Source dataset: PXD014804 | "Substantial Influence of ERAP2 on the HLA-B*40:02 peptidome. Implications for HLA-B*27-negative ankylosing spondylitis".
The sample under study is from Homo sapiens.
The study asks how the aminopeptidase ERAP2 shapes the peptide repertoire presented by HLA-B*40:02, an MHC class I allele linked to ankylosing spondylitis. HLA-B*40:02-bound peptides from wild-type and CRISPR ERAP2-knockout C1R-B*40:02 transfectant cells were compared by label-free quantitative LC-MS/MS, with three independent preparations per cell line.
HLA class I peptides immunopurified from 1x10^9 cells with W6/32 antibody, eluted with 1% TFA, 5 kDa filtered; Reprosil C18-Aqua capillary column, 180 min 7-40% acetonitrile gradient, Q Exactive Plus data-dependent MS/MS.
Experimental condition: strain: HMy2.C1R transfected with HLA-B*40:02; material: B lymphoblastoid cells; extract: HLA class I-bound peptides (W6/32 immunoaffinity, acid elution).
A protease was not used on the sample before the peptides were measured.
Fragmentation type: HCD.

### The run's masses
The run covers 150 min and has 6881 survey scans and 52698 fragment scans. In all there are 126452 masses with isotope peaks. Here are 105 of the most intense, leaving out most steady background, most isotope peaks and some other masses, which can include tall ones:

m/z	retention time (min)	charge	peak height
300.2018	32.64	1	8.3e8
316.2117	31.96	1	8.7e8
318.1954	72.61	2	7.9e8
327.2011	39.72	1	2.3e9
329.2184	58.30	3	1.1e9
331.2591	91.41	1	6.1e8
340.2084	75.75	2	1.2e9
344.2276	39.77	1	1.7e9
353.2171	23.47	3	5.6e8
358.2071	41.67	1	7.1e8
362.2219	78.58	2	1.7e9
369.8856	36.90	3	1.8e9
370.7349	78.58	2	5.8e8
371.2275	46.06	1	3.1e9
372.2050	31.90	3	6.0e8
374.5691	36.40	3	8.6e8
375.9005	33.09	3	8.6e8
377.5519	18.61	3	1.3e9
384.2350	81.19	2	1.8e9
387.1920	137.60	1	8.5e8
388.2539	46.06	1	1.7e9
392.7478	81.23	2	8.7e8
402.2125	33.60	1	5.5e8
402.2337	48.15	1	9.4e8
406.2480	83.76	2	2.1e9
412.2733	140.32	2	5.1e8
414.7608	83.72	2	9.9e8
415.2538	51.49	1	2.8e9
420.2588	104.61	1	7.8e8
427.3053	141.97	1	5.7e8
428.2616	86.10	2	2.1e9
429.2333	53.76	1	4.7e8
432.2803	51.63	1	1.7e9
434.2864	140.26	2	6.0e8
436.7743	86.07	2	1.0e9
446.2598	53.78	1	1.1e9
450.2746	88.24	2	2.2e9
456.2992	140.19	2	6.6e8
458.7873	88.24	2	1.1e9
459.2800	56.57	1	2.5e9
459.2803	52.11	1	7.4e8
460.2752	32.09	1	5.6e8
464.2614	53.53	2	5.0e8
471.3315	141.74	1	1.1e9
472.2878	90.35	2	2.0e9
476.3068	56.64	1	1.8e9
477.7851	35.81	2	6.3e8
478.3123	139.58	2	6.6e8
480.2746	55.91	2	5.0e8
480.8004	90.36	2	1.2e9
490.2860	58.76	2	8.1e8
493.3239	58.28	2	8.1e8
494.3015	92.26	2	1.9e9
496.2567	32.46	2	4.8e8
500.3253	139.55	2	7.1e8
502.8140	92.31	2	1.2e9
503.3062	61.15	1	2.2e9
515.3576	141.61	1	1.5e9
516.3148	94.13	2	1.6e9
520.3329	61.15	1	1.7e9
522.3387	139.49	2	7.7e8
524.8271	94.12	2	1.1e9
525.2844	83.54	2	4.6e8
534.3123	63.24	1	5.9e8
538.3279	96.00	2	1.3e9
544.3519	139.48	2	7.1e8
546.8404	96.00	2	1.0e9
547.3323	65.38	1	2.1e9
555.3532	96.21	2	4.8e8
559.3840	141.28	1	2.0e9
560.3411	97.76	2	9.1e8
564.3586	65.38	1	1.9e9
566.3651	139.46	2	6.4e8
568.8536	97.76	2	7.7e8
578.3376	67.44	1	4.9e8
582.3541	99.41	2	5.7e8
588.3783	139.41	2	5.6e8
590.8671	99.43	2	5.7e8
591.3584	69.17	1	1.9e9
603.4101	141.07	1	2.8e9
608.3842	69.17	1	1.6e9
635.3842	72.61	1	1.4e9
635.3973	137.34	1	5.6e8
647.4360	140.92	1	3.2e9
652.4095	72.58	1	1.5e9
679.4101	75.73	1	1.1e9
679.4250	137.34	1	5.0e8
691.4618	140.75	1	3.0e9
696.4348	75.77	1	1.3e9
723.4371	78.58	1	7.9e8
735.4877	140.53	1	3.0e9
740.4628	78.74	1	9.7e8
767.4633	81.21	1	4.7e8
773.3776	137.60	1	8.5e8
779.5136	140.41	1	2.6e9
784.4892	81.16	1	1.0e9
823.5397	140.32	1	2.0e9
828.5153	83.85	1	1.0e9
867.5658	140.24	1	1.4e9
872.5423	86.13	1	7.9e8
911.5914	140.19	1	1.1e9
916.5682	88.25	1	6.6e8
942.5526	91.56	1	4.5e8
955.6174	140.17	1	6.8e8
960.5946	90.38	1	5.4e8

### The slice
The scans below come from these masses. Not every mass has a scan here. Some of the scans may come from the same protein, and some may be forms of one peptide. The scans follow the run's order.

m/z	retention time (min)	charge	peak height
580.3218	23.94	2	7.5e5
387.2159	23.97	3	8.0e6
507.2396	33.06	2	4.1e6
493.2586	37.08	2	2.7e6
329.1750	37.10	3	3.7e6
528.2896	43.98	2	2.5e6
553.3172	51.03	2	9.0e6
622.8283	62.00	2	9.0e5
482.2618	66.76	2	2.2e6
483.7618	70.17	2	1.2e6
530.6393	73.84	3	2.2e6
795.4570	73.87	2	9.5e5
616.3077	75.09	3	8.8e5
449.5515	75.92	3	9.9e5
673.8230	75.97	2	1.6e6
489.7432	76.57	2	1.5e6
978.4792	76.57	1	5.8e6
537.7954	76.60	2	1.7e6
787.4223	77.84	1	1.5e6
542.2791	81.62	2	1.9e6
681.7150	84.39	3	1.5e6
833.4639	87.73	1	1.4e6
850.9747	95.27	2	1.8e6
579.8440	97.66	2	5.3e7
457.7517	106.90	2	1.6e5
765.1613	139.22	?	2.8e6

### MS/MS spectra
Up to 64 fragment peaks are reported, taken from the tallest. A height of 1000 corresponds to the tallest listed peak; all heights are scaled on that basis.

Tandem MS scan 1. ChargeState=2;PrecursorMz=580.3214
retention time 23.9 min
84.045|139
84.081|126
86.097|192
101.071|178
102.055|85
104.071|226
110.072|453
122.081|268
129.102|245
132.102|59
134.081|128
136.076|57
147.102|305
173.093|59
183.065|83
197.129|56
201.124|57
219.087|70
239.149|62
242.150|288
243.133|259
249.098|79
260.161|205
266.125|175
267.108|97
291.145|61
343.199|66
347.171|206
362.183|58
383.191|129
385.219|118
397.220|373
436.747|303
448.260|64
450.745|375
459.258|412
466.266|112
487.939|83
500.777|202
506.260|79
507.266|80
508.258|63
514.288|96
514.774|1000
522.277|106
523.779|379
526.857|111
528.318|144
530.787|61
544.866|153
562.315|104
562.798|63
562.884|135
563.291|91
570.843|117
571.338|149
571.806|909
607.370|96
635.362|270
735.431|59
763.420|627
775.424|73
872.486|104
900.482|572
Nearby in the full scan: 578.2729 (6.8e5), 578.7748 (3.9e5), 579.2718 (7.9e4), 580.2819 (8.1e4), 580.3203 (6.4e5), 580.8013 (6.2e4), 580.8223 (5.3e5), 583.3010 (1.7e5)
Peptide: VERHIQHQL (0.99)
From: KAT8 regulatory NSL complex subunit 1 (KANSL1, Q7Z3B3)
Interpreted peaks:
84.045|139 immonium E-H2O
84.081|126 ?
86.097|192 immonium L/I
101.071|178 immonium Q
102.055|85 immonium E
104.071|226 ?
110.072|453 immonium H
122.081|268 ?
129.102|245 ?
132.102|59 y(1)
134.081|128 ?
136.076|57 ?
147.102|305 ?
173.093|59 ?
183.065|83 ?
197.129|56 ?
201.124|57 a(2)
219.087|70 ?
239.149|62 ?
242.150|288 y(2)-H2O
243.133|259 y(2)-NH3
249.098|79 ?
260.161|205 y(2)
266.125|175 int QH
267.108|97 ?
291.145|61 ?
343.199|66 ?
347.171|206 ?
362.183|58 ?
383.191|129 ?
385.219|118 b(3)
397.220|373 y(3)
436.747|303 ?
448.260|64 ?
450.745|375 b(7)++
459.258|412 ?
466.266|112 y(7)++
487.939|83 ?
500.777|202 ?
506.260|79 b(8)-NH3++
507.266|80 y(4)-H2O
508.258|63 ?
514.288|96 ?
514.774|1000 b(8)++
522.277|106 b(4)
523.779|379 ?
526.857|111 ?
528.318|144 ?
530.787|61 y(8)++
544.866|153 ?
562.315|104 ?
562.798|63 ?
562.884|135 ?
563.291|91 ?
570.843|117 ?
571.338|149 ?
571.806|909 parent-NH3++
607.370|96 a(5)
635.362|270 b(5)
735.431|59 a(6)
763.420|627 b(6)
775.424|73 y(6)
872.486|104 a(7)
900.482|572 b(7)

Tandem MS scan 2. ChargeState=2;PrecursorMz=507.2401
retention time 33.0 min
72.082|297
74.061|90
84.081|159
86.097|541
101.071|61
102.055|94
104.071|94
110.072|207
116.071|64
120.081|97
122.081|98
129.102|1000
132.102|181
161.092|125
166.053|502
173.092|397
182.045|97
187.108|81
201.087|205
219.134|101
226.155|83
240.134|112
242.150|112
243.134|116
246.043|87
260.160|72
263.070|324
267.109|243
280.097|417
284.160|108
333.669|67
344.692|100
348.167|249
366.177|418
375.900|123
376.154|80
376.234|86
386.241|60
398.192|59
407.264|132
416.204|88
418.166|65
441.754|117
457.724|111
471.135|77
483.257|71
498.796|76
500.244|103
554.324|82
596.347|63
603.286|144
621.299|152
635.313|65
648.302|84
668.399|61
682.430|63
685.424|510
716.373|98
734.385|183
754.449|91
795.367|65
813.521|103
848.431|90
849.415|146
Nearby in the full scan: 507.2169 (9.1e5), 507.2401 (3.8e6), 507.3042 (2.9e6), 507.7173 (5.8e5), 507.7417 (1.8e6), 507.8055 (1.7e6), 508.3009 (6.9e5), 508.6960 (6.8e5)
Peptide: HEVPGTLNM(ox) (0.99)
From: Zinc finger protein 24 (ZNF24, P17028)
Interpreted peaks:
72.082|297 immonium V
74.061|90 immonium T
84.081|159 ?
86.097|541 immonium L/I
101.071|61 ?
102.055|94 immonium E
104.071|94 ?
110.072|207 immonium H
116.071|64 ?
120.081|97 ?
122.081|98 ?
129.102|1000 ?
132.102|181 ?
161.092|125 ?
166.053|502 y(1)
173.092|397 ?
182.045|97 ?
187.108|81 ?
201.087|205 ?
219.134|101 ?
226.155|83 ?
240.134|112 ?
242.150|112 ?
243.134|116 ?
246.043|87 ?
260.160|72 ?
263.070|324 y(2)-NH3
267.109|243 b(2)
280.097|417 y(2)
284.160|108 ?
333.669|67 ?
344.692|100 ?
348.167|249 b(3)-H2O
366.177|418 b(3)
375.900|123 ?
376.154|80 y(3)-NH3
376.234|86 ?
386.241|60 ?
398.192|59 ?
407.264|132 ?
416.204|88 b(8)-NH3++
418.166|65 ?
441.754|117 ?
457.724|111 ?
471.135|77 ?
483.257|71 int PGTLN
498.796|76 ?
500.244|103 ?
554.324|82 ?
596.347|63 ?
603.286|144 b(6)-H2O
621.299|152 b(6)
635.313|65 ?
648.302|84 y(6)
668.399|61 ?
682.430|63 ?
685.424|510 ?
716.373|98 b(7)-H2O
734.385|183 b(7)
754.449|91 ?
795.367|65 ?
813.521|103 ?
848.431|90 b(8)
849.415|146 ?

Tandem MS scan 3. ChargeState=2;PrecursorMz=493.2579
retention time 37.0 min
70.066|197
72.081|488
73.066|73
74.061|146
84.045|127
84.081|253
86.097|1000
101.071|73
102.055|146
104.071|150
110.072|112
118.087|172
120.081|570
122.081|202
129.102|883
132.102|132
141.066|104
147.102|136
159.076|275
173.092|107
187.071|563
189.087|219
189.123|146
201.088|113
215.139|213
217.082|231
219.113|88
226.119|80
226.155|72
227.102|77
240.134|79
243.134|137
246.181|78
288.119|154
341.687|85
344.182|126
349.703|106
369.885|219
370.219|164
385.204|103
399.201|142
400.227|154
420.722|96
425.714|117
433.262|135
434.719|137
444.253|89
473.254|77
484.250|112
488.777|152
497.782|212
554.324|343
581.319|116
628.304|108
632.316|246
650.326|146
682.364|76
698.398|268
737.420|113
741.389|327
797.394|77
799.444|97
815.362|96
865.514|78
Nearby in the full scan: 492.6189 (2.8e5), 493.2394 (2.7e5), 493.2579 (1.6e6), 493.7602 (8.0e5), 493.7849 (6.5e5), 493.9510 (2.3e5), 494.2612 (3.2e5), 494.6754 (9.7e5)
Peptide: GETPKHFAV (0.99)
From: Importin-4 (IPO4, Q8TEX9)
Interpreted peaks:
70.066|197 immonium P
72.081|488 immonium V
73.066|73 ?
74.061|146 immonium T
84.045|127 immonium E-H2O
84.081|253 immonium K-NH3
86.097|1000 ?
101.071|73 ?
102.055|146 immonium E
104.071|150 ?
110.072|112 immonium H
118.087|172 y(1)
120.081|570 immonium F
122.081|202 ?
129.102|883 ?
132.102|132 ?
141.066|104 ?
147.102|136 ?
159.076|275 a(2)
173.092|107 ?
187.071|563 b(2)
189.087|219 ?
189.123|146 y(2)
201.088|113 ?
215.139|213 ?
217.082|231 ?
219.113|88 ?
226.119|80 ?
226.155|72 ?
227.102|77 ?
240.134|79 ?
243.134|137 ?
246.181|78 ?
288.119|154 b(3)
341.687|85 ?
344.182|126 ?
349.703|106 y(6)++
369.885|219 ?
370.219|164 ?
385.204|103 ?
399.201|142 b(7)++
400.227|154 y(7)++
420.722|96 ?
425.714|117 b(8)-H2O++
433.262|135 ?
434.719|137 b(8)++
444.253|89 ?
473.254|77 y(4)
484.250|112 parent-H2O++
488.777|152 ?
497.782|212 ?
554.324|343 ?
581.319|116 int PKHFA
628.304|108 ?
632.316|246 b(6)-H2O
650.326|146 b(6)
682.364|76 ?
698.398|268 y(6)
737.420|113 ?
741.389|327 ?
797.394|77 b(7)
799.444|97 y(7)
815.362|96 ?
865.514|78 ?

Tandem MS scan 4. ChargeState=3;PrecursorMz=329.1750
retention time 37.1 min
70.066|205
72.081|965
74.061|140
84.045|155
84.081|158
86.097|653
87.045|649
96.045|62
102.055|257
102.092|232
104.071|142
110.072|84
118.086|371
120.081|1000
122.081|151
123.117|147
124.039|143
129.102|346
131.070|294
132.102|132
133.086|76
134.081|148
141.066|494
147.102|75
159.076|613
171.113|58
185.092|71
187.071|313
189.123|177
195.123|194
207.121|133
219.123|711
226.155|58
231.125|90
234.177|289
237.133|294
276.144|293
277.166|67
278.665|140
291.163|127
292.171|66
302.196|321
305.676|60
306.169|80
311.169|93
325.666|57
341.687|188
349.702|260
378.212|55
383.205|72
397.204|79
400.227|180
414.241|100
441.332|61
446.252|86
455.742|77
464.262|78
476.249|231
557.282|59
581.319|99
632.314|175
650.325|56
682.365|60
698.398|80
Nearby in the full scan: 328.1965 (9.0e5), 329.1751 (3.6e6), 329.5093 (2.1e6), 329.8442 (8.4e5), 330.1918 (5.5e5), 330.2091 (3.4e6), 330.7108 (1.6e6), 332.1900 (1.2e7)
Same neutral mass as scan 3, at another charge and at about the same time. The peaks in common include that scan's b(2), b(6), y(1), y(2), y(6), y(6)++ and y(7)++.
Peptide: GETPKHFAV (0.99)
From: Importin-4 (IPO4, Q8TEX9)
Interpreted peaks:
70.066|205 immonium P
72.081|965 immonium V
74.061|140 immonium T
84.045|155 immonium E-H2O
84.081|158 immonium K-NH3
86.097|653 ?
87.045|649 ?
96.045|62 ?
102.055|257 immonium E
102.092|232 ?
104.071|142 ?
110.072|84 immonium H
118.086|371 y(1)
120.081|1000 immonium F
122.081|151 ?
123.117|147 ?
124.039|143 ?
129.102|346 ?
131.070|294 ?
132.102|132 ?
133.086|76 ?
134.081|148 ?
141.066|494 ?
147.102|75 ?
159.076|613 a(2)
171.113|58 y(2)-H2O
185.092|71 ?
187.071|313 b(2)
189.123|177 y(2)
195.123|194 ?
207.121|133 ?
219.123|711 ?
226.155|58 ?
231.125|90 ?
234.177|289 ?
237.133|294 ?
276.144|293 ?
277.166|67 ?
278.665|140 ?
291.163|127 ?
292.171|66 ?
302.196|321 ?
305.676|60 ?
306.169|80 ?
311.169|93 ?
325.666|57 b(6)++
341.687|188 ?
349.702|260 y(6)++
378.212|55 ?
383.205|72 ?
397.204|79 ?
400.227|180 y(7)++
414.241|100 ?
441.332|61 ?
446.252|86 ?
455.742|77 y(8)-H2O++
464.262|78 int TPKH
476.249|231 ?
557.282|59 ?
581.319|99 int PKHFA
632.314|175 b(6)-H2O
650.325|56 b(6)
682.365|60 ?
698.398|80 y(6)

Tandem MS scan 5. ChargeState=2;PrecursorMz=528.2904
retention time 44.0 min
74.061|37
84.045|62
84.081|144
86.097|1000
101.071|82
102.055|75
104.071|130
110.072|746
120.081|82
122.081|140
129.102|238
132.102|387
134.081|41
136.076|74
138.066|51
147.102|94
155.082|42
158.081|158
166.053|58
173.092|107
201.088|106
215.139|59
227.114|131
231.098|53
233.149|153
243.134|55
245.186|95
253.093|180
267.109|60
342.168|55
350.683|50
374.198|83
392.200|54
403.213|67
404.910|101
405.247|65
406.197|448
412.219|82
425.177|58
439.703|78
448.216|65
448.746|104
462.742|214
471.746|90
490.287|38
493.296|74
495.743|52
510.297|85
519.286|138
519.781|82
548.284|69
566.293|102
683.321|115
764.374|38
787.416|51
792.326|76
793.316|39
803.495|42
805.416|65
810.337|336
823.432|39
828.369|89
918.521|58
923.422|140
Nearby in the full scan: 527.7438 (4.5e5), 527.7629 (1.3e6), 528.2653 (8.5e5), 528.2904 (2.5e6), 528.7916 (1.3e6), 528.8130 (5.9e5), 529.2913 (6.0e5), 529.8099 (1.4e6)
Peptide: HDLTVKETI (0.99)
From: WD and tetratricopeptide repeats protein 1 (WDTC1, Q8N5D0)
Interpreted peaks:
74.061|37 immonium T
84.045|62 immonium E-H2O
84.081|144 immonium K-NH3
86.097|1000 immonium L/I
101.071|82 ?
102.055|75 immonium E
104.071|130 ?
110.072|746 immonium H
120.081|82 ?
122.081|140 ?
129.102|238 ?
132.102|387 y(1)
134.081|41 ?
136.076|74 ?
138.066|51 ?
147.102|94 ?
155.082|42 ?
158.081|158 ?
166.053|58 ?
173.092|107 ?
201.088|106 ?
215.139|59 y(2)-H2O
227.114|131 ?
231.098|53 int ET
233.149|153 y(2)
243.134|55 ?
245.186|95 ?
253.093|180 b(2)
267.109|60 ?
342.168|55 ?
350.683|50 ?
374.198|83 ?
392.200|54 ?
403.213|67 b(7)-H2O++
404.910|101 ?
405.247|65 ?
406.197|448 ?
412.219|82 b(7)++
425.177|58 ?
439.703|78 ?
448.216|65 ?
448.746|104 ?
462.742|214 b(8)++
471.746|90 ?
490.287|38 y(4)
493.296|74 ?
495.743|52 ?
510.297|85 ?
519.286|138 parent-H2O++
519.781|82 parent-NH3++
548.284|69 b(5)-H2O
566.293|102 b(5)
683.321|115 ?
764.374|38 ?
787.416|51 ?
792.326|76 ?
793.316|39 ?
803.495|42 y(7)
805.416|65 b(7)-H2O
810.337|336 ?
823.432|39 b(7)
828.369|89 ?
918.521|58 y(8)
923.422|140 ?

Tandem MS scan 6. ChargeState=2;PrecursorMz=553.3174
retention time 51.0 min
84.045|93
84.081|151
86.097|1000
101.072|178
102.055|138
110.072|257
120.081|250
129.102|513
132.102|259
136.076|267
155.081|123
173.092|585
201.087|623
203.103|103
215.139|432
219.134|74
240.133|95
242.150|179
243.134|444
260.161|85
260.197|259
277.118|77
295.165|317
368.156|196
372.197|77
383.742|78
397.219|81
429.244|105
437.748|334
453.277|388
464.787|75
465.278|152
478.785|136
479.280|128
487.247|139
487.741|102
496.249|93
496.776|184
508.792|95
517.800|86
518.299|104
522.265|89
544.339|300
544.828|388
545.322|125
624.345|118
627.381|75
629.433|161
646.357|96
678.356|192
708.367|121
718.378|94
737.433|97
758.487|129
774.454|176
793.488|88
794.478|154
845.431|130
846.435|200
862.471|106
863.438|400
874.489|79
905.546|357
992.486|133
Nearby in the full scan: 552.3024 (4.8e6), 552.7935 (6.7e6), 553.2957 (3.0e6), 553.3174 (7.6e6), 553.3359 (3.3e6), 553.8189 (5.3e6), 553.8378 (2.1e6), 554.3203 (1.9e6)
Peptide: AEFEKIQKL (0.99)
From: Protein mono-ADP-ribosyltransferase PARP16 (PARP16, Q8N5Y8)
Interpreted peaks:
84.045|93 immonium E-H2O
84.081|151 immonium K-NH3
86.097|1000 immonium L/I
101.072|178 immonium Q
102.055|138 immonium E
110.072|257 ?
120.081|250 immonium F
129.102|513 ?
132.102|259 y(1)
136.076|267 ?
155.081|123 ?
173.092|585 a(2)
201.087|623 b(2)
203.103|103 ?
215.139|432 ?
219.134|74 ?
240.133|95 ?
242.150|179 ?
243.134|444 ?
260.161|85 ?
260.197|259 y(2)
277.118|77 ?
295.165|317 ?
368.156|196 ?
372.197|77 ?
383.742|78 ?
397.219|81 ?
429.244|105 ?
437.748|334 ?
453.277|388 y(7)++
464.787|75 ?
465.278|152 ?
478.785|136 ?
479.280|128 ?
487.247|139 ?
487.741|102 ?
496.249|93 ?
496.776|184 ?
508.792|95 y(8)-H2O++
517.800|86 y(8)++
518.299|104 int FEKI
522.265|89 ?
544.339|300 ?
544.828|388 ?
545.322|125 ?
624.345|118 ?
627.381|75 ?
629.433|161 y(5)
646.357|96 ?
678.356|192 ?
708.367|121 ?
718.378|94 b(6)
737.433|97 ?
758.487|129 ?
774.454|176 ?
793.488|88 ?
794.478|154 ?
845.431|130 ?
846.435|200 b(7)
862.471|106 ?
863.438|400 ?
874.489|79 ?
905.546|357 y(7)
992.486|133 ?
Further peaks fit a co-eluting peptide: TEHINIHQL (2+), giving y(2) 260.161, b(3) 368.156, y(3) 397.219, y(5) 624.345, b(6) 708.367, y(6) 737.433, b(7) 845.431, y(7) 874.489

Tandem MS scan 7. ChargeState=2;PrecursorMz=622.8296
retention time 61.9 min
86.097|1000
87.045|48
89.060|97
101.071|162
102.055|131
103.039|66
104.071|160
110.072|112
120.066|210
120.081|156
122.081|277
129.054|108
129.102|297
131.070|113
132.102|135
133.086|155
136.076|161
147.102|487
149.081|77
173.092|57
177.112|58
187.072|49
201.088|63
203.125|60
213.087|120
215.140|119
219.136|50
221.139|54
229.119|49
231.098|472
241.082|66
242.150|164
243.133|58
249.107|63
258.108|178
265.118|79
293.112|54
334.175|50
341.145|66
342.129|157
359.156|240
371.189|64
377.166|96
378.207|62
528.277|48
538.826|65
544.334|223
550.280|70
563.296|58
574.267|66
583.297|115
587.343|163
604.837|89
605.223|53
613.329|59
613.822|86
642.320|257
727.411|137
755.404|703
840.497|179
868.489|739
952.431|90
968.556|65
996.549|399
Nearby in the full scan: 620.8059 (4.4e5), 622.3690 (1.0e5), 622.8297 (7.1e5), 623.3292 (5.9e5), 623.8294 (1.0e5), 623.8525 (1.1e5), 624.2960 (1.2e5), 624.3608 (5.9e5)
Peptide: RELENIIQET (0.99)
From: Protein OS-9 (OS9, Q13438)
Interpreted peaks:
86.097|1000 immonium L/I
87.045|48 ?
89.060|97 ?
101.071|162 immonium Q
102.055|131 y(1)-H2O
103.039|66 ?
104.071|160 ?
110.072|112 ?
120.066|210 y(1)
120.081|156 ?
122.081|277 ?
129.054|108 ?
129.102|297 ?
131.070|113 ?
132.102|135 ?
133.086|155 ?
136.076|161 ?
147.102|487 ?
149.081|77 ?
173.092|57 ?
177.112|58 ?
187.072|49 ?
201.088|63 ?
203.125|60 ?
213.087|120 ?
215.140|119 int EL-CO
219.136|50 ?
221.139|54 ?
229.119|49 ?
231.098|472 y(2)-H2O
241.082|66 ?
242.150|164 int IQ
243.133|58 int EL
249.107|63 y(2)
258.108|178 int QE
265.118|79 ?
293.112|54 ?
334.175|50 ?
341.145|66 ?
342.129|157 ?
359.156|240 y(3)-H2O
371.189|64 int IQE
377.166|96 y(3)
378.207|62 b(6)++
528.277|48 b(4)
538.826|65 ?
544.334|223 ?
550.280|70 ?
563.296|58 b(9)++
574.267|66 ?
583.297|115 ?
587.343|163 ?
604.837|89 ?
605.223|53 ?
613.329|59 ?
613.822|86 parent-H2O++
642.320|257 b(5)
727.411|137 a(6)
755.404|703 b(6)
840.497|179 a(7)
868.489|739 b(7)
952.431|90 ?
968.556|65 a(8)
996.549|399 b(8)

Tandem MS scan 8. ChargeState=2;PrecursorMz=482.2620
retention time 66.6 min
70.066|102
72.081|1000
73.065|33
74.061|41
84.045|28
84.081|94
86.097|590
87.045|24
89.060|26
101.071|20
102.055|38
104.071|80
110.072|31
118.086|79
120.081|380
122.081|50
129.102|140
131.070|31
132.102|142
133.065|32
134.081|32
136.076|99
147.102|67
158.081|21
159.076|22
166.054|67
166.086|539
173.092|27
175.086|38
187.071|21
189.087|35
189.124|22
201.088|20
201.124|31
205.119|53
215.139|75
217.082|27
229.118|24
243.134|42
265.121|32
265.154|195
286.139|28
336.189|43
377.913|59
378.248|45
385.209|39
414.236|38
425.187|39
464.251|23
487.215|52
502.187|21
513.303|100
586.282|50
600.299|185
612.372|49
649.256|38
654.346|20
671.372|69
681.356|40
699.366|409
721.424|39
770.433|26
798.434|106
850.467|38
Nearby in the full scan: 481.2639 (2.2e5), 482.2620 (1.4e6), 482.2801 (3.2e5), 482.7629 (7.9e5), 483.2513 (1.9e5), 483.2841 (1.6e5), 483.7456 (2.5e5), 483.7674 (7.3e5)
Peptide: GEKGDIVVF (0.98)
From: Putative pre-mRNA-splicing factor ATP-dependent RNA helicase DHX32 (DHX32, Q7L7V1)
Interpreted peaks:
70.066|102 ?
72.081|1000 immonium V
73.065|33 ?
74.061|41 ?
84.045|28 immonium E-H2O
84.081|94 immonium K-NH3
86.097|590 immonium L/I
87.045|24 ?
89.060|26 ?
101.071|20 ?
102.055|38 immonium E
104.071|80 ?
110.072|31 ?
118.086|79 ?
120.081|380 immonium F
122.081|50 ?
129.102|140 ?
131.070|31 ?
132.102|142 ?
133.065|32 ?
134.081|32 ?
136.076|99 ?
147.102|67 ?
158.081|21 ?
159.076|22 a(2)
166.054|67 ?
166.086|539 y(1)
173.092|27 ?
175.086|38 ?
187.071|21 b(2)
189.087|35 ?
189.124|22 ?
201.088|20 ?
201.124|31 int DI-CO
205.119|53 ?
215.139|75 ?
217.082|27 ?
229.118|24 int DI
243.134|42 ?
265.121|32 ?
265.154|195 y(2)
286.139|28 int GDI
336.189|43 ?
377.913|59 ?
378.248|45 ?
385.209|39 int GDIV
414.236|38 int KGDI
425.187|39 ?
464.251|23 ?
487.215|52 b(5)
502.187|21 ?
513.303|100 ?
586.282|50 ?
600.299|185 b(6)
612.372|49 ?
649.256|38 ?
654.346|20 ?
671.372|69 a(7)
681.356|40 b(7)-H2O
699.366|409 b(7)
721.424|39 ?
770.433|26 ?
798.434|106 b(8)
850.467|38 ?

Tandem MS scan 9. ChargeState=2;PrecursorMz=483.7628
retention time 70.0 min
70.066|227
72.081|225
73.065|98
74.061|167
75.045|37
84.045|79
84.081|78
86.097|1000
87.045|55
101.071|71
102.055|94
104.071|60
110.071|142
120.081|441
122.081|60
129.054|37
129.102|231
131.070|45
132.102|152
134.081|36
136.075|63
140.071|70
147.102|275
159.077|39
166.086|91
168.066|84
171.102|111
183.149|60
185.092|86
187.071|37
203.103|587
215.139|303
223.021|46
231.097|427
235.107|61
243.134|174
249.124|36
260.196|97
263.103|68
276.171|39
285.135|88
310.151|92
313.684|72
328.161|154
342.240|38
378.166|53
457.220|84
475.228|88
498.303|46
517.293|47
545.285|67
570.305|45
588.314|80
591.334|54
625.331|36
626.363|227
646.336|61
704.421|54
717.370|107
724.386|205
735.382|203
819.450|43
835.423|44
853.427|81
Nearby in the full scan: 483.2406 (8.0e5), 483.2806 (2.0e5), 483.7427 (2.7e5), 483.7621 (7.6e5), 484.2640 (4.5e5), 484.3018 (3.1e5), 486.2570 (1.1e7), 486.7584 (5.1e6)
Peptide: LETDTFKL (0.70)
From: Trafficking protein particle complex subunit 4 (TRAPPC4, Q9Y296), if the peptide is right
Interpreted peaks:
70.066|227 ?
72.081|225 ?
73.065|98 ?
74.061|167 immonium T
75.045|37 ?
84.045|79 immonium E-H2O
84.081|78 immonium K-NH3
86.097|1000 immonium L/I
87.045|55 ?
101.071|71 ?
102.055|94 immonium E
104.071|60 ?
110.071|142 ?
120.081|441 immonium F
122.081|60 ?
129.054|37 ?
129.102|231 ?
131.070|45 ?
132.102|152 y(1)
134.081|36 ?
136.075|63 ?
140.071|70 ?
147.102|275 ?
159.077|39 ?
166.086|91 ?
168.066|84 ?
171.102|111 ?
183.149|60 ?
185.092|86 ?
187.071|37 ?
203.103|587 ?
215.139|303 a(2)
223.021|46 ?
231.097|427 ?
235.107|61 ?
243.134|174 b(2)
249.124|36 ?
260.196|97 y(2)
263.103|68 ?
276.171|39 ?
285.135|88 ?
310.151|92 ?
313.684|72 ?
328.161|154 ?
342.240|38 ?
378.166|53 ?
457.220|84 ?
475.228|88 ?
498.303|46 ?
517.293|47 ?
545.285|67 ?
570.305|45 ?
588.314|80 ?
591.334|54 ?
625.331|36 ?
626.363|227 ?
646.336|61 ?
704.421|54 ?
717.370|107 ?
724.386|205 y(6)
735.382|203 ?
819.450|43 ?
835.423|44 b(7)
853.427|81 y(7)
Further peaks fit a co-eluting peptide: TEFLFHTA (2+), giving b(2) 231.097, y(3) 328.161, b(3) 378.166, y(4) 475.228, y(5) 588.314, y(6) 735.382

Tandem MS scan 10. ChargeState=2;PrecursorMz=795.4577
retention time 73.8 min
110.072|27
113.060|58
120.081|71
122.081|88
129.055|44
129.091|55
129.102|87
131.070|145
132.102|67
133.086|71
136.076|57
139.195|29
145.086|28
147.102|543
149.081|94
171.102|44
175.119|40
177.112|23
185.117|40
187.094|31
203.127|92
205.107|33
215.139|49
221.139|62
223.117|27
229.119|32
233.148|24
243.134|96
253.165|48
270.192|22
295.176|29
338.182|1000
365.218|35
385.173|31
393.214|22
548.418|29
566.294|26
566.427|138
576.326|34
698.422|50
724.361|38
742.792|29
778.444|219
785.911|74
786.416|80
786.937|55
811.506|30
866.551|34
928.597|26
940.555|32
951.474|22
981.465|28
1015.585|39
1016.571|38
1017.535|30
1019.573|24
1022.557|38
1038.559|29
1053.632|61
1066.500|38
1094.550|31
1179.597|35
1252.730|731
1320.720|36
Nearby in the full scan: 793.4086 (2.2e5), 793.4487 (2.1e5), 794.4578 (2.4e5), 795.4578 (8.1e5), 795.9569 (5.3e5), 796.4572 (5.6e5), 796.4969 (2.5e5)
Peptide: IRIIIQESALDYR (0.99)
From: Golgi apparatus protein 1 (GLG1, Q92896)
Interpreted peaks:
110.072|27 ?
113.060|58 ?
120.081|71 ?
122.081|88 ?
129.055|44 ?
129.091|55 ?
129.102|87 ?
131.070|145 ?
132.102|67 ?
133.086|71 ?
136.076|57 immonium Y
139.195|29 ?
145.086|28 ?
147.102|543 ?
149.081|94 ?
171.102|44 ?
175.119|40 y(1)
177.112|23 ?
185.117|40 ?
187.094|31 ?
203.127|92 ?
205.107|33 ?
215.139|49 ?
221.139|62 ?
223.117|27 ?
229.119|32 int LD
233.148|24 ?
243.134|96 ?
253.165|48 b(2)-NH3
270.192|22 b(2)
295.176|29 ?
338.182|1000 y(2)
365.218|35 ?
385.173|31 ?
393.214|22 ?
548.418|29 ?
566.294|26 y(4)
566.427|138 ?
576.326|34 ?
698.422|50 ?
724.361|38 y(6)
742.792|29 ?
778.444|219 ?
785.911|74 ?
786.416|80 ?
786.937|55 parent-NH3++
811.506|30 ?
866.551|34 b(7)
928.597|26 ?
940.555|32 ?
951.474|22 ?
981.465|28 y(8)
1015.585|39 ?
1016.571|38 ?
1017.535|30 ?
1019.573|24 ?
1022.557|38 ?
1038.559|29 ?
1053.632|61 ?
1066.500|38 ?
1094.550|31 y(9)
1179.597|35 ?
1252.730|731 b(11)
1320.720|36 y(11)

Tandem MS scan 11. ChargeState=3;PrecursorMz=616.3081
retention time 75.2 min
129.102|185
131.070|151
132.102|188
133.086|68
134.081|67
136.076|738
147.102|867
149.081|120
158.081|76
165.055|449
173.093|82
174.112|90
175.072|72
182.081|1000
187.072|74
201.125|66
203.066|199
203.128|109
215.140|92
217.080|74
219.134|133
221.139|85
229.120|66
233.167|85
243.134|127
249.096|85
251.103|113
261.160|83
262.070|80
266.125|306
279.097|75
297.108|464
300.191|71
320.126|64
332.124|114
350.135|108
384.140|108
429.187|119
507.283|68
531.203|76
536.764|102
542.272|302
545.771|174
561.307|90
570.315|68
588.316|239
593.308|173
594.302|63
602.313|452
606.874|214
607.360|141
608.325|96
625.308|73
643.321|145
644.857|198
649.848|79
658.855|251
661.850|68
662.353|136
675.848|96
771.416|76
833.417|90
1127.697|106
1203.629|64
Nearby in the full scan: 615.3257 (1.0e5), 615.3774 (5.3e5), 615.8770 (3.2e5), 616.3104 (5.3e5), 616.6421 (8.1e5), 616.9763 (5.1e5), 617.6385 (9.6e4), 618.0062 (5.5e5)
Peptide: HQYITKM(ox)TAIIFSDY (0.99)
From: Golgi apparatus protein 1 (GLG1, Q92896)
Interpreted peaks:
129.102|185 ?
131.070|151 ?
132.102|188 ?
133.086|68 ?
134.081|67 ?
136.076|738 immonium Y
147.102|867 ?
149.081|120 ?
158.081|76 ?
165.055|449 ?
173.093|82 int TA
174.112|90 ?
175.072|72 int SD-CO
182.081|1000 y(1)
187.072|74 ?
201.125|66 ?
203.066|199 int SD
203.128|109 ?
215.140|92 int IT
217.080|74 ?
219.134|133 ?
221.139|85 ?
229.120|66 ?
233.167|85 ?
243.134|127 ?
249.096|85 b(2)-NH3
251.103|113 ?
261.160|83 int IF
262.070|80 ?
266.125|306 b(2)
279.097|75 y(2)-H2O
297.108|464 y(2)
300.191|71 ?
320.126|64 int M(ox)TA
332.124|114 int FSD-H2O
350.135|108 int FSD
384.140|108 y(3)
429.187|119 b(3)
507.283|68 ?
531.203|76 y(4)
536.764|102 b(9)-H2O++
542.272|302 b(4)
545.771|174 b(9)++
561.307|90 ?
570.315|68 ?
588.316|239 ?
593.308|173 b(10)-H2O++
594.302|63 ?
602.313|452 b(10)++
606.874|214 ?
607.360|141 ?
608.325|96 ?
625.308|73 b(5)-H2O
643.321|145 b(5)
644.857|198 ?
649.848|79 b(11)-H2O++
658.855|251 b(11)++
661.850|68 ?
662.353|136 ?
675.848|96 ?
771.416|76 b(6)
833.417|90 b(14)++
1127.697|106 ?
1203.629|64 b(10)

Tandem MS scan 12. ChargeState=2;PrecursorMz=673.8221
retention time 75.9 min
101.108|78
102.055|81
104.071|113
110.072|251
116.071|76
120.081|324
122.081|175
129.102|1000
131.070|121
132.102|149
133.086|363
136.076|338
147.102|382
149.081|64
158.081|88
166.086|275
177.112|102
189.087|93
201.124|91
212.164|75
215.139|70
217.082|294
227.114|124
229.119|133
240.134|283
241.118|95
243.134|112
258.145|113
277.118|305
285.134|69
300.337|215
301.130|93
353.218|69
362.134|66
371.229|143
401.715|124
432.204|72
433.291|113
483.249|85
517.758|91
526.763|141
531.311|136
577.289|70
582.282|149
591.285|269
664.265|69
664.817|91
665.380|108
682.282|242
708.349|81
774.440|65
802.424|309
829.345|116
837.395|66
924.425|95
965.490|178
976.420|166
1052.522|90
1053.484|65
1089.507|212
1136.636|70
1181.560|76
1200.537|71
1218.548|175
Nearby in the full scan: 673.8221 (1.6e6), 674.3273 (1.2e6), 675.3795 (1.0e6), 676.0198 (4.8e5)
Peptide: KEIFFHYSEF (0.99)
From: Cold shock domain-containing protein E1 (CSDE1, O75534)
Interpreted peaks:
101.108|78 a(1)
102.055|81 immonium E
104.071|113 ?
110.072|251 immonium H
116.071|76 ?
120.081|324 immonium F
122.081|175 ?
129.102|1000 ?
131.070|121 ?
132.102|149 ?
133.086|363 ?
136.076|338 immonium Y
147.102|382 ?
149.081|64 ?
158.081|88 ?
166.086|275 y(1)
177.112|102 ?
189.087|93 int SE-CO
201.124|91 ?
212.164|75 ?
215.139|70 int EI-CO
217.082|294 int SE
227.114|124 ?
229.119|133 ?
240.134|283 b(2)-H2O
241.118|95 b(2)-NH3
243.134|112 int EI
258.145|113 b(2)
277.118|305 y(2)-H2O
285.134|69 int FH
300.337|215 ?
301.130|93 int HY
353.218|69 b(3)-H2O
362.134|66 ?
371.229|143 b(3)
401.715|124 b(6)++
432.204|72 int FFH
433.291|113 ?
483.249|85 b(7)++
517.758|91 b(8)-H2O++
526.763|141 b(8)++
531.311|136 ?
577.289|70 ?
582.282|149 b(9)-H2O++
591.285|269 b(9)++
664.265|69 y(5)-H2O
664.817|91 parent-H2O++
665.380|108 ?
682.282|242 y(5)
708.349|81 ?
774.440|65 ?
802.424|309 b(6)
829.345|116 y(6)
837.395|66 ?
924.425|95 ?
965.490|178 b(7)
976.420|166 y(7)
1052.522|90 b(8)
1053.484|65 ?
1089.507|212 y(8)
1136.636|70 ?
1181.560|76 b(9)
1200.537|71 y(9)-H2O
1218.548|175 y(9)

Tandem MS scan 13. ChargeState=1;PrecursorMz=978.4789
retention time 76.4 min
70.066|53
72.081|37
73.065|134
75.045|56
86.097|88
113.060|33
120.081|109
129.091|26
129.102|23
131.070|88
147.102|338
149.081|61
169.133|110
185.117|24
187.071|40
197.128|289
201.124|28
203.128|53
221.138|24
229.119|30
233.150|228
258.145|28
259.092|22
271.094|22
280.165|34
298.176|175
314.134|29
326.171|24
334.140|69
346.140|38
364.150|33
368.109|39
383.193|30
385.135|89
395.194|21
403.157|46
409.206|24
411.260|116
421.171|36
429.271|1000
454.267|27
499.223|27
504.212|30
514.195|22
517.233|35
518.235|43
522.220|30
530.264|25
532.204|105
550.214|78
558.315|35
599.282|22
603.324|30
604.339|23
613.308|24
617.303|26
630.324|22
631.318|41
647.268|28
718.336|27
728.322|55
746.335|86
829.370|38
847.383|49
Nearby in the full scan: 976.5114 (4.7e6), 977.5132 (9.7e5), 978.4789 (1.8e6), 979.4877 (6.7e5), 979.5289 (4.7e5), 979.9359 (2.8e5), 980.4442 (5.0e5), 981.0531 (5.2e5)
Peptide: GEFSEPVTL (0.99)
From: Fibronectin type III and SPRY domain-containing protein 1 (FSD1, Q9BTV5)
Interpreted peaks:
70.066|53 immonium P
72.081|37 immonium V
73.065|134 ?
75.045|56 ?
86.097|88 immonium L/I
113.060|33 ?
120.081|109 immonium F
129.091|26 ?
129.102|23 ?
131.070|88 ?
147.102|338 ?
149.081|61 ?
169.133|110 int PV-CO
185.117|24 ?
187.071|40 b(2)
197.128|289 int PV
201.124|28 int VT
203.128|53 ?
221.138|24 ?
229.119|30 ?
233.150|228 y(2)
258.145|28 ?
259.092|22 ?
271.094|22 ?
280.165|34 int PVT-H2O
298.176|175 int PVT
314.134|29 int SEP
326.171|24 int EPV
334.140|69 b(3)
346.140|38 int EFS-H2O
364.150|33 int EFS
368.109|39 ?
383.193|30 ?
385.135|89 ?
395.194|21 ?
403.157|46 b(4)-H2O
409.206|24 ?
411.260|116 y(4)-H2O
421.171|36 b(4)
429.271|1000 y(4)
454.267|27 ?
499.223|27 ?
504.212|30 ?
514.195|22 ?
517.233|35 ?
518.235|43 ?
522.220|30 a(5)
530.264|25 ?
532.204|105 b(5)-H2O
550.214|78 b(5)
558.315|35 y(5)
599.282|22 ?
603.324|30 ?
604.339|23 ?
613.308|24 ?
617.303|26 ?
630.324|22 ?
631.318|41 ?
647.268|28 b(6)
718.336|27 a(7)
728.322|55 b(7)-H2O
746.335|86 b(7)
829.370|38 b(8)-H2O
847.383|49 b(8)

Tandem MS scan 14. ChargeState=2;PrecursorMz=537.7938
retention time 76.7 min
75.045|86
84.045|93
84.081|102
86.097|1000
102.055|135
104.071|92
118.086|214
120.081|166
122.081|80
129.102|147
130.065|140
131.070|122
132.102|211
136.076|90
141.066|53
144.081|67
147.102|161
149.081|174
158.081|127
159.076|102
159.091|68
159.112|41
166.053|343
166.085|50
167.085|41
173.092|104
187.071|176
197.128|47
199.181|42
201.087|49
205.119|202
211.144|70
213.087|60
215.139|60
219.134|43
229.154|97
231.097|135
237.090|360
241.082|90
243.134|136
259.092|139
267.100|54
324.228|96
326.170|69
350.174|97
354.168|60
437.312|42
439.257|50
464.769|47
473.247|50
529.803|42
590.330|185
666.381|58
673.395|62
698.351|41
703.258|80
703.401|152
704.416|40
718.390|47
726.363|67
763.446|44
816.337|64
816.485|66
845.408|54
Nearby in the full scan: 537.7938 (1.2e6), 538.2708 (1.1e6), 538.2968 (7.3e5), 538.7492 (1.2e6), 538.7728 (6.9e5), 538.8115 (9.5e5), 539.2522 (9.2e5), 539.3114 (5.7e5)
Peptide: EEIIKAWSV (0.99)
From: Kynurenine--oxoglutarate transaminase 3 (KYAT3, Q6YP21)
Interpreted peaks:
75.045|86 ?
84.045|93 immonium E-H2O
84.081|102 immonium K-NH3
86.097|1000 immonium L/I
102.055|135 a(1)
104.071|92 ?
118.086|214 y(1)
120.081|166 ?
122.081|80 ?
129.102|147 ?
130.065|140 ?
131.070|122 ?
132.102|211 ?
136.076|90 ?
141.066|53 ?
144.081|67 ?
147.102|161 ?
149.081|174 ?
158.081|127 ?
159.076|102 ?
159.091|68 immonium W
159.112|41 ?
166.053|343 ?
166.085|50 ?
167.085|41 ?
173.092|104 ?
187.071|176 ?
197.128|47 ?
199.181|42 ?
201.087|49 ?
205.119|202 y(2)
211.144|70 ?
213.087|60 ?
215.139|60 ?
219.134|43 ?
229.154|97 ?
231.097|135 a(2)
237.090|360 ?
241.082|90 b(2)-H2O
243.134|136 ?
259.092|139 b(2)
267.100|54 ?
324.228|96 ?
326.170|69 ?
350.174|97 ?
354.168|60 b(3)-H2O
437.312|42 ?
439.257|50 ?
464.769|47 ?
473.247|50 int KAWS
529.803|42 ?
590.330|185 y(5)
666.381|58 b(6)-H2O
673.395|62 ?
698.351|41 ?
703.258|80 ?
703.401|152 ?
704.416|40 ?
718.390|47 ?
726.363|67 ?
763.446|44 ?
816.337|64 ?
816.485|66 ?
845.408|54 ?

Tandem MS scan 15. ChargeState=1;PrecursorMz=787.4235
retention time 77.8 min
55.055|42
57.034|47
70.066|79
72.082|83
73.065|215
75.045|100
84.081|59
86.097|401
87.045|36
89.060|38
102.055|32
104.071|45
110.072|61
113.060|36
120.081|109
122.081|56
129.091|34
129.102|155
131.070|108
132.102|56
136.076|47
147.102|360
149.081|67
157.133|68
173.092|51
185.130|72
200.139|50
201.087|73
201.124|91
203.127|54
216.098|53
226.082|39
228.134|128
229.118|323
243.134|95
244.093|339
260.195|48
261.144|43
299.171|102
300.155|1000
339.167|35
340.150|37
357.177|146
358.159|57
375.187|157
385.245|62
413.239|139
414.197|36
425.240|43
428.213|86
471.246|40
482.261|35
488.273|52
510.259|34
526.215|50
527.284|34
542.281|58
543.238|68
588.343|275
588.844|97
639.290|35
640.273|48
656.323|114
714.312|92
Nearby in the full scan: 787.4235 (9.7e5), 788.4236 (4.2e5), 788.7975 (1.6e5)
Peptide: DIAINEL (0.75) or ALDINEL (0.10)
The fragments do not clearly separate these candidates.
Interpreted peaks (top candidate):
55.055|42 ?
57.034|47 ?
70.066|79 ?
72.082|83 ?
73.065|215 ?
75.045|100 ?
84.081|59 ?
86.097|401 immonium L/I
87.045|36 ?
89.060|38 ?
102.055|32 immonium E
104.071|45 ?
110.072|61 ?
113.060|36 ?
120.081|109 ?
122.081|56 ?
129.091|34 ?
129.102|155 ?
131.070|108 ?
132.102|56 y(1)
136.076|47 ?
147.102|360 ?
149.081|67 ?
157.133|68 ?
173.092|51 ?
185.130|72 ?
200.139|50 ?
201.087|73 ?
201.124|91 a(2)
203.127|54 ?
216.098|53 ?
226.082|39 ?
228.134|128 ?
229.118|323 b(2)
243.134|95 y(2)-H2O
244.093|339 ?
260.195|48 ?
261.144|43 y(2)
299.171|102 int AIN
300.155|1000 b(3)
339.167|35 ?
340.150|37 ?
357.177|146 y(3)-H2O
358.159|57 ?
375.187|157 y(3)
385.245|62 a(4)
413.239|139 b(4)
414.197|36 ?
425.240|43 ?
428.213|86 int AINE
471.246|40 y(4)-NH3
482.261|35 ?
488.273|52 y(4)
510.259|34 b(5)-NH3
526.215|50 ?
527.284|34 b(5)
542.281|58 y(5)-NH3
543.238|68 ?
588.343|275 ?
588.844|97 ?
639.290|35 ?
640.273|48 ?
656.323|114 b(6)
714.312|92 ?

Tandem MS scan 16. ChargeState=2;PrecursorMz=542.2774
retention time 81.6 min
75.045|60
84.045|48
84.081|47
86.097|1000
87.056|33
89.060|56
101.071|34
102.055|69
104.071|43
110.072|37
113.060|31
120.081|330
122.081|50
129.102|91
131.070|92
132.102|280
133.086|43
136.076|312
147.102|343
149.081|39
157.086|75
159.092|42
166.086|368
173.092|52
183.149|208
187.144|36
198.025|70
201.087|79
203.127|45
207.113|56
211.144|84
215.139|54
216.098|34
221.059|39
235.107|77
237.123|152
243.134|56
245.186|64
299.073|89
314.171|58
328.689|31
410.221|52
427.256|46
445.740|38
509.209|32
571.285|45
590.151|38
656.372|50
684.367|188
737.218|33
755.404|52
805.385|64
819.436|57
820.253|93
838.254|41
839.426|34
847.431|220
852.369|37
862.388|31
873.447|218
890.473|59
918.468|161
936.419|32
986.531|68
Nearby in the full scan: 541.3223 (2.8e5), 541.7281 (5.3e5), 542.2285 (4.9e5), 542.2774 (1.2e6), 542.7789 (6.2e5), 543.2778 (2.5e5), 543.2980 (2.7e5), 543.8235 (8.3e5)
Peptide: GERDLIYAF (0.60) or GREDLLYAF (0.35)
The fragments do not clearly separate these candidates.
From: Protein mono-ADP-ribosyltransferase PARP16 (PARP16, Q8N5Y8), if the peptide is right
Interpreted peaks (top candidate):
75.045|60 ?
84.045|48 immonium E-H2O
84.081|47 ?
86.097|1000 immonium L/I
87.056|33 ?
89.060|56 ?
101.071|34 ?
102.055|69 immonium E
104.071|43 ?
110.072|37 ?
113.060|31 ?
120.081|330 immonium F
122.081|50 ?
129.102|91 ?
131.070|92 ?
132.102|280 ?
133.086|43 ?
136.076|312 immonium Y
147.102|343 ?
149.081|39 ?
157.086|75 ?
159.092|42 ?
166.086|368 y(1)
173.092|52 ?
183.149|208 ?
187.144|36 ?
198.025|70 ?
201.087|79 ?
203.127|45 ?
207.113|56 int YA-CO
211.144|84 ?
215.139|54 ?
216.098|34 ?
221.059|39 ?
235.107|77 int YA
237.123|152 y(2)
243.134|56 ?
245.186|64 ?
299.073|89 ?
314.171|58 ?
328.689|31 ?
410.221|52 ?
427.256|46 ?
445.740|38 ?
509.209|32 ?
571.285|45 b(5)
590.151|38 ?
656.372|50 a(6)
684.367|188 b(6)
737.218|33 ?
755.404|52 ?
805.385|64 ?
819.436|57 a(7)
820.253|93 ?
838.254|41 ?
839.426|34 ?
847.431|220 b(7)
852.369|37 ?
862.388|31 ?
873.447|218 ?
890.473|59 a(8)
918.468|161 b(8)
936.419|32 ?
986.531|68 ?

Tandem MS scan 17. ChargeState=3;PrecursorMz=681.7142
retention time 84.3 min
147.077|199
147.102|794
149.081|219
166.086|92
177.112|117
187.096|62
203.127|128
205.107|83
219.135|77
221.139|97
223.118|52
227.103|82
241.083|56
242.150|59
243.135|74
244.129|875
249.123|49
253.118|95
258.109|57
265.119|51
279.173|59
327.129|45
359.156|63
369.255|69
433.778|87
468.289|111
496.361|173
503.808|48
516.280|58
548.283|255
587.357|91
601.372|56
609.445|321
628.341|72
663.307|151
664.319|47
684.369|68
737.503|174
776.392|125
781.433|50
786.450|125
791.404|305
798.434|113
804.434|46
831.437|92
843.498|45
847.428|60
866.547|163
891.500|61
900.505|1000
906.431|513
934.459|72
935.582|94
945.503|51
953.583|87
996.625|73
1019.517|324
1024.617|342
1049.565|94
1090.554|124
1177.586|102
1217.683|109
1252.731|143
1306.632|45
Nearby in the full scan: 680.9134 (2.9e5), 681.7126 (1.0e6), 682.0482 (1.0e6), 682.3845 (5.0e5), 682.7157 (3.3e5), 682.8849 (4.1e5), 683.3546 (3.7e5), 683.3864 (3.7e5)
Relative to scan 10, the neutral mass is about 453.22 Da heavier. Shared peaks include that scan's b(7) and b(11). Shifted by that mass: scan 10's y(1) to 628.341 (y(5) here), y(2) to 791.404 (y(6) here), y(4) to 1019.517 (y(8) here), y(6) to 1177.586 (y(10) here).
Peptide: IRIIIQESALDYRLDPQ (0.99)
From: Golgi apparatus protein 1 (GLG1, Q92896)
Interpreted peaks:
147.077|199 y(1)
147.102|794 ?
149.081|219 ?
166.086|92 ?
177.112|117 ?
187.096|62 ?
203.127|128 ?
205.107|83 ?
219.135|77 ?
221.139|97 ?
223.118|52 ?
227.103|82 y(2)-NH3
241.083|56 ?
242.150|59 int IQ
243.135|74 ?
244.129|875 y(2)
249.123|49 ?
253.118|95 ?
258.109|57 int QE
265.119|51 ?
279.173|59 ?
327.129|45 ?
359.156|63 y(3)
369.255|69 b(6)++
433.778|87 b(7)++
468.289|111 b(8)-H2O++
496.361|173 b(4)
503.808|48 b(9)-H2O++
516.280|58 ?
548.283|255 int LDYR
587.357|91 ?
601.372|56 ?
609.445|321 b(5)
628.341|72 y(5)
663.307|151 ?
664.319|47 ?
684.369|68 ?
737.503|174 b(6)
776.392|125 ?
781.433|50 ?
786.450|125 b(13)++
791.404|305 y(6)
798.434|113 ?
804.434|46 ?
831.437|92 ?
843.498|45 ?
847.428|60 ?
866.547|163 b(7)
891.500|61 b(15)-H2O++
900.505|1000 b(15)++
906.431|513 y(7)
934.459|72 ?
935.582|94 ?
945.503|51 ?
953.583|87 b(8)
996.625|73 a(9)
1019.517|324 y(8)
1024.617|342 b(9)
1049.565|94 ?
1090.554|124 y(9)
1177.586|102 y(10)
1217.683|109 ?
1252.731|143 b(11)
1306.632|45 y(11)

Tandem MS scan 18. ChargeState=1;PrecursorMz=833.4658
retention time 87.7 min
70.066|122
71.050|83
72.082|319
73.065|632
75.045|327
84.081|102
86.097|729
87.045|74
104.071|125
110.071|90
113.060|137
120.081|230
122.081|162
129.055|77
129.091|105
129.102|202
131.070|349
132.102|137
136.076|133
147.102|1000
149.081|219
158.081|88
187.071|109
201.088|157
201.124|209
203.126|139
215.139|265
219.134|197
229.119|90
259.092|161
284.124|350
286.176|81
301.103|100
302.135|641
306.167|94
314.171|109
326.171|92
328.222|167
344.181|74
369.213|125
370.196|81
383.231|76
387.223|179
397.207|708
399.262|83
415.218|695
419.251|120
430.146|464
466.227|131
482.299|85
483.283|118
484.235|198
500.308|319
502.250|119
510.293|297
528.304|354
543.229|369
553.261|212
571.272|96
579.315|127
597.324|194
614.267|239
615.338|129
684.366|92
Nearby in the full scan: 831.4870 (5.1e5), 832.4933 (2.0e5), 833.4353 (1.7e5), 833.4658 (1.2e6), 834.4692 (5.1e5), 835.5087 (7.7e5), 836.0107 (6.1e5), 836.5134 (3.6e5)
Peptide: AETLLSSL (0.98)
From: Protein OS-9 (OS9, Q13438)
Interpreted peaks:
70.066|122 ?
71.050|83 ?
72.082|319 ?
73.065|632 ?
75.045|327 ?
84.081|102 ?
86.097|729 immonium L/I
87.045|74 ?
104.071|125 ?
110.071|90 ?
113.060|137 ?
120.081|230 ?
122.081|162 ?
129.055|77 ?
129.091|105 ?
129.102|202 ?
131.070|349 ?
132.102|137 y(1)
136.076|133 ?
147.102|1000 ?
149.081|219 ?
158.081|88 ?
187.071|109 ?
201.088|157 b(2)
201.124|209 y(2)-H2O
203.126|139 ?
215.139|265 ?
219.134|197 y(2)
229.119|90 ?
259.092|161 ?
284.124|350 ?
286.176|81 ?
301.103|100 ?
302.135|641 b(3)
306.167|94 y(3)
314.171|109 ?
326.171|92 int ETL-H2O
328.222|167 int TLL
344.181|74 int ETL
369.213|125 ?
370.196|81 ?
383.231|76 ?
387.223|179 a(4)
397.207|708 b(4)-H2O
399.262|83 ?
415.218|695 b(4)
419.251|120 y(4)
430.146|464 ?
466.227|131 ?
482.299|85 ?
483.283|118 ?
484.235|198 ?
500.308|319 a(5)
502.250|119 ?
510.293|297 b(5)-H2O
528.304|354 b(5)
543.229|369 ?
553.261|212 ?
571.272|96 ?
579.315|127 ?
597.324|194 b(6)-H2O
614.267|239 ?
615.338|129 b(6)
684.366|92 b(7)-H2O

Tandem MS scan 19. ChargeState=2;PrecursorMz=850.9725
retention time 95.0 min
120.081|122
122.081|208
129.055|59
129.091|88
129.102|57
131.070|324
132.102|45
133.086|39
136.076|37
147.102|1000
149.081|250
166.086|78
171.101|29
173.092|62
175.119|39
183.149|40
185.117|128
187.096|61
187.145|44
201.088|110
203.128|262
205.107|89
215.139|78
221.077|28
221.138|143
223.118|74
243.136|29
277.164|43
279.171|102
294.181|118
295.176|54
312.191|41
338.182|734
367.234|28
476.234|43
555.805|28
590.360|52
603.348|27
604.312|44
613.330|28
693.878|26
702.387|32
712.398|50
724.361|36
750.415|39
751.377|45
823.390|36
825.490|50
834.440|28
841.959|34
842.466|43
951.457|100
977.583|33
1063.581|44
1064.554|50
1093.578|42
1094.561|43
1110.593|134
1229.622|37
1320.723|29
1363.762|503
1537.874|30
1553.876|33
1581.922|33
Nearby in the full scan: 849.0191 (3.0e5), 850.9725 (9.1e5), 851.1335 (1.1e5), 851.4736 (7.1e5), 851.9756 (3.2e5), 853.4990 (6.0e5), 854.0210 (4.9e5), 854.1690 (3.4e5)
Relative to scan 10, the neutral mass is about 111.03 Da heavier. Shared peaks include that scan's y(1), y(2), y(6), y(9) and y(11). Shifted by that mass: scan 10's b(7) to 977.583 (b(8) here), b(11) to 1363.762 (b(12) here).
Peptide: (pyro)-QIRIIIQESALDYR (0.90)
From: Golgi apparatus protein 1 (GLG1, Q92896)
Interpreted peaks:
120.081|122 ?
122.081|208 ?
129.055|59 ?
129.091|88 ?
129.102|57 ?
131.070|324 ?
132.102|45 ?
133.086|39 ?
136.076|37 immonium Y
147.102|1000 ?
149.081|250 ?
166.086|78 ?
171.101|29 ?
173.092|62 ?
175.119|39 y(1)
183.149|40 ?
185.117|128 ?
187.096|61 ?
187.145|44 ?
201.088|110 ?
203.128|262 ?
205.107|89 ?
215.139|78 ?
221.077|28 ?
221.138|143 ?
223.118|74 ?
243.136|29 ?
277.164|43 ?
279.171|102 ?
294.181|118 ?
295.176|54 ?
312.191|41 ?
338.182|734 y(2)
367.234|28 ?
476.234|43 ?
555.805|28 ?
590.360|52 b(5)-NH3
603.348|27 ?
604.312|44 y(10)++
613.330|28 ?
693.878|26 ?
702.387|32 ?
712.398|50 ?
724.361|36 y(6)
750.415|39 ?
751.377|45 ?
823.390|36 ?
825.490|50 ?
834.440|28 ?
841.959|34 parent-H2O++
842.466|43 parent-NH3++
951.457|100 ?
977.583|33 b(8)
1063.581|44 ?
1064.554|50 ?
1093.578|42 ?
1094.561|43 y(9)
1110.593|134 ?
1229.622|37 ?
1320.723|29 y(11)
1363.762|503 b(12)
1537.874|30 ?
1553.876|33 ?
1581.922|33 ?

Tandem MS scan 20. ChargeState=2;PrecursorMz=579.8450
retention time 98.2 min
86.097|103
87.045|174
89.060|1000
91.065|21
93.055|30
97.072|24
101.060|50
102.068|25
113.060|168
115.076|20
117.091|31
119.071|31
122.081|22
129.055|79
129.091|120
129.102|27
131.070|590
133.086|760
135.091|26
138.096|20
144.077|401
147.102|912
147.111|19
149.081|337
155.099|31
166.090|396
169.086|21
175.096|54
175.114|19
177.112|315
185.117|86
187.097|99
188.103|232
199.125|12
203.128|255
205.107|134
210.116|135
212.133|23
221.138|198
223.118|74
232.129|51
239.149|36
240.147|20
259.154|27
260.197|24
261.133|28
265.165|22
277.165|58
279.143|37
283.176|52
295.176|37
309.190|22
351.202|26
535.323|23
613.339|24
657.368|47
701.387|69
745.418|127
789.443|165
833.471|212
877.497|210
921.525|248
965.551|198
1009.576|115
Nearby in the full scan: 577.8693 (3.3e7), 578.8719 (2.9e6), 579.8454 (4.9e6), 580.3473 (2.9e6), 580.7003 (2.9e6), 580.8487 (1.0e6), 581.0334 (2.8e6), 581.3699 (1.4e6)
Peptide: no confident match

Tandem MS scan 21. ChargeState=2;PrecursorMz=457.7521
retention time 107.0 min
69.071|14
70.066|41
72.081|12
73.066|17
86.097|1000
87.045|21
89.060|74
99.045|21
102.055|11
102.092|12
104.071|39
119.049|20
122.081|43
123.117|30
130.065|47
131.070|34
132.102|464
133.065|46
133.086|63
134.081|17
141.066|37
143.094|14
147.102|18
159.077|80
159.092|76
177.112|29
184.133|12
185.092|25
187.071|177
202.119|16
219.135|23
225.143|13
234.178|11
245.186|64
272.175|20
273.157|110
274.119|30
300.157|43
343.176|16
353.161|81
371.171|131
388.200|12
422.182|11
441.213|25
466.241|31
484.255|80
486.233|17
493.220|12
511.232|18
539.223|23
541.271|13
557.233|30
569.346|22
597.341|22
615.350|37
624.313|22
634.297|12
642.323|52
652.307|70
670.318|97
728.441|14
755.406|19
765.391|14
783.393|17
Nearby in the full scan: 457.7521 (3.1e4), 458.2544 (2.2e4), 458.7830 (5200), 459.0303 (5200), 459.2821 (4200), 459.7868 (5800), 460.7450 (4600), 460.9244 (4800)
Peptide: GELPSWIL (0.98)
From: ATP synthase F(0) complex subunit f, mitochondrial (ATP5MF, P56134)
Interpreted peaks:
69.071|14 ?
70.066|41 immonium P
72.081|12 ?
73.066|17 ?
86.097|1000 immonium L/I
87.045|21 ?
89.060|74 ?
99.045|21 ?
102.055|11 immonium E
102.092|12 ?
104.071|39 ?
119.049|20 ?
122.081|43 ?
123.117|30 ?
130.065|47 ?
131.070|34 ?
132.102|464 y(1)
133.065|46 ?
133.086|63 ?
134.081|17 ?
141.066|37 ?
143.094|14 ?
147.102|18 ?
159.077|80 a(2)
159.092|76 immonium W
177.112|29 ?
184.133|12 ?
185.092|25 int PS
187.071|177 b(2)
202.119|16 ?
219.135|23 ?
225.143|13 ?
234.178|11 ?
245.186|64 y(2)
272.175|20 ?
273.157|110 ?
274.119|30 int SW
300.157|43 b(3)
343.176|16 ?
353.161|81 int PSW-H2O
371.171|131 int PSW
388.200|12 ?
422.182|11 ?
441.213|25 ?
466.241|31 ?
484.255|80 int LPSW
486.233|17 ?
493.220|12 ?
511.232|18 ?
539.223|23 ?
541.271|13 ?
557.233|30 ?
569.346|22 ?
597.341|22 y(5)-H2O
615.350|37 y(5)
624.313|22 ?
634.297|12 ?
642.323|52 a(6)
652.307|70 b(6)-H2O
670.318|97 b(6)
728.441|14 y(6)
755.406|19 ?
765.391|14 b(7)-H2O
783.393|17 ?

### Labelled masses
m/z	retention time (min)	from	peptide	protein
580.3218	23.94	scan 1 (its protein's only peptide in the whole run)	VERHIQHQL	KANSL1 (rests on one peptide)
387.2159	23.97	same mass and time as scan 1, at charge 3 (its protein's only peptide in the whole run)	VERHIQHQL	KANSL1 (rests on one peptide)
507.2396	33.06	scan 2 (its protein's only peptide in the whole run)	HEVPGTLNM(ox)	ZNF24 (rests on one peptide)
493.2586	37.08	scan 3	GETPKHFAV	IPO4
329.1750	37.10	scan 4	GETPKHFAV	IPO4
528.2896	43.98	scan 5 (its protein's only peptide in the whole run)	HDLTVKETI	WDTC1 (rests on one peptide)
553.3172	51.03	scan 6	AEFEKIQKL	PARP16
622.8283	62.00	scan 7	RELENIIQET	OS9
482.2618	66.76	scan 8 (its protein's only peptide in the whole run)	GEKGDIVVF	DHX32 (rests on one peptide)
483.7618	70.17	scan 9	LETDTFKL (uncertain)	TRAPPC4, if the peptide is right
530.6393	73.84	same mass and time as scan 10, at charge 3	IRIIIQESALDYR	GLG1
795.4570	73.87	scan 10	IRIIIQESALDYR	GLG1
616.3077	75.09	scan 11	HQYITKM(ox)TAIIFSDY	GLG1
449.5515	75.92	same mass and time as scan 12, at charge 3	KEIFFHYSEF	CSDE1
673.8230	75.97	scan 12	KEIFFHYSEF	CSDE1
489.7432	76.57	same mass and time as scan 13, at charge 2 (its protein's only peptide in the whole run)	GEFSEPVTL	FSD1 (rests on one peptide)
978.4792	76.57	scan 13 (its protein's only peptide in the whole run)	GEFSEPVTL	FSD1 (rests on one peptide)
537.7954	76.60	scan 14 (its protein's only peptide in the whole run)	EEIIKAWSV	KYAT3 (rests on one peptide)
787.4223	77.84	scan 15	DIAINEL (uncertain)	-
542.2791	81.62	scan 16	GERDLIYAF (uncertain)	PARP16, if the peptide is right
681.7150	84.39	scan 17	IRIIIQESALDYRLDPQ	GLG1
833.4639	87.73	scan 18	AETLLSSL	OS9
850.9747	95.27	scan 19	(pyro)-QIRIIIQESALDYR	GLG1
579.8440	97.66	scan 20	likely a PEG-type polymer or detergent, in a series with steps of C2H4O	-
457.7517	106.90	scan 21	GELPSWIL	ATP5MF
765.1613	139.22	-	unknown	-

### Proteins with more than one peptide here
- Scans 7 and 18: 2 peptides of Protein OS-9 (OS9, Q13438). These scans cover residues 3-10 and 462-471 of its 667 residues.
- Scans 10, 11, 17 and 19: 4 peptides of Golgi apparatus protein 1 (GLG1, Q92896). These scans cover residues 217-231 and 987-1004 of its 1179 residues.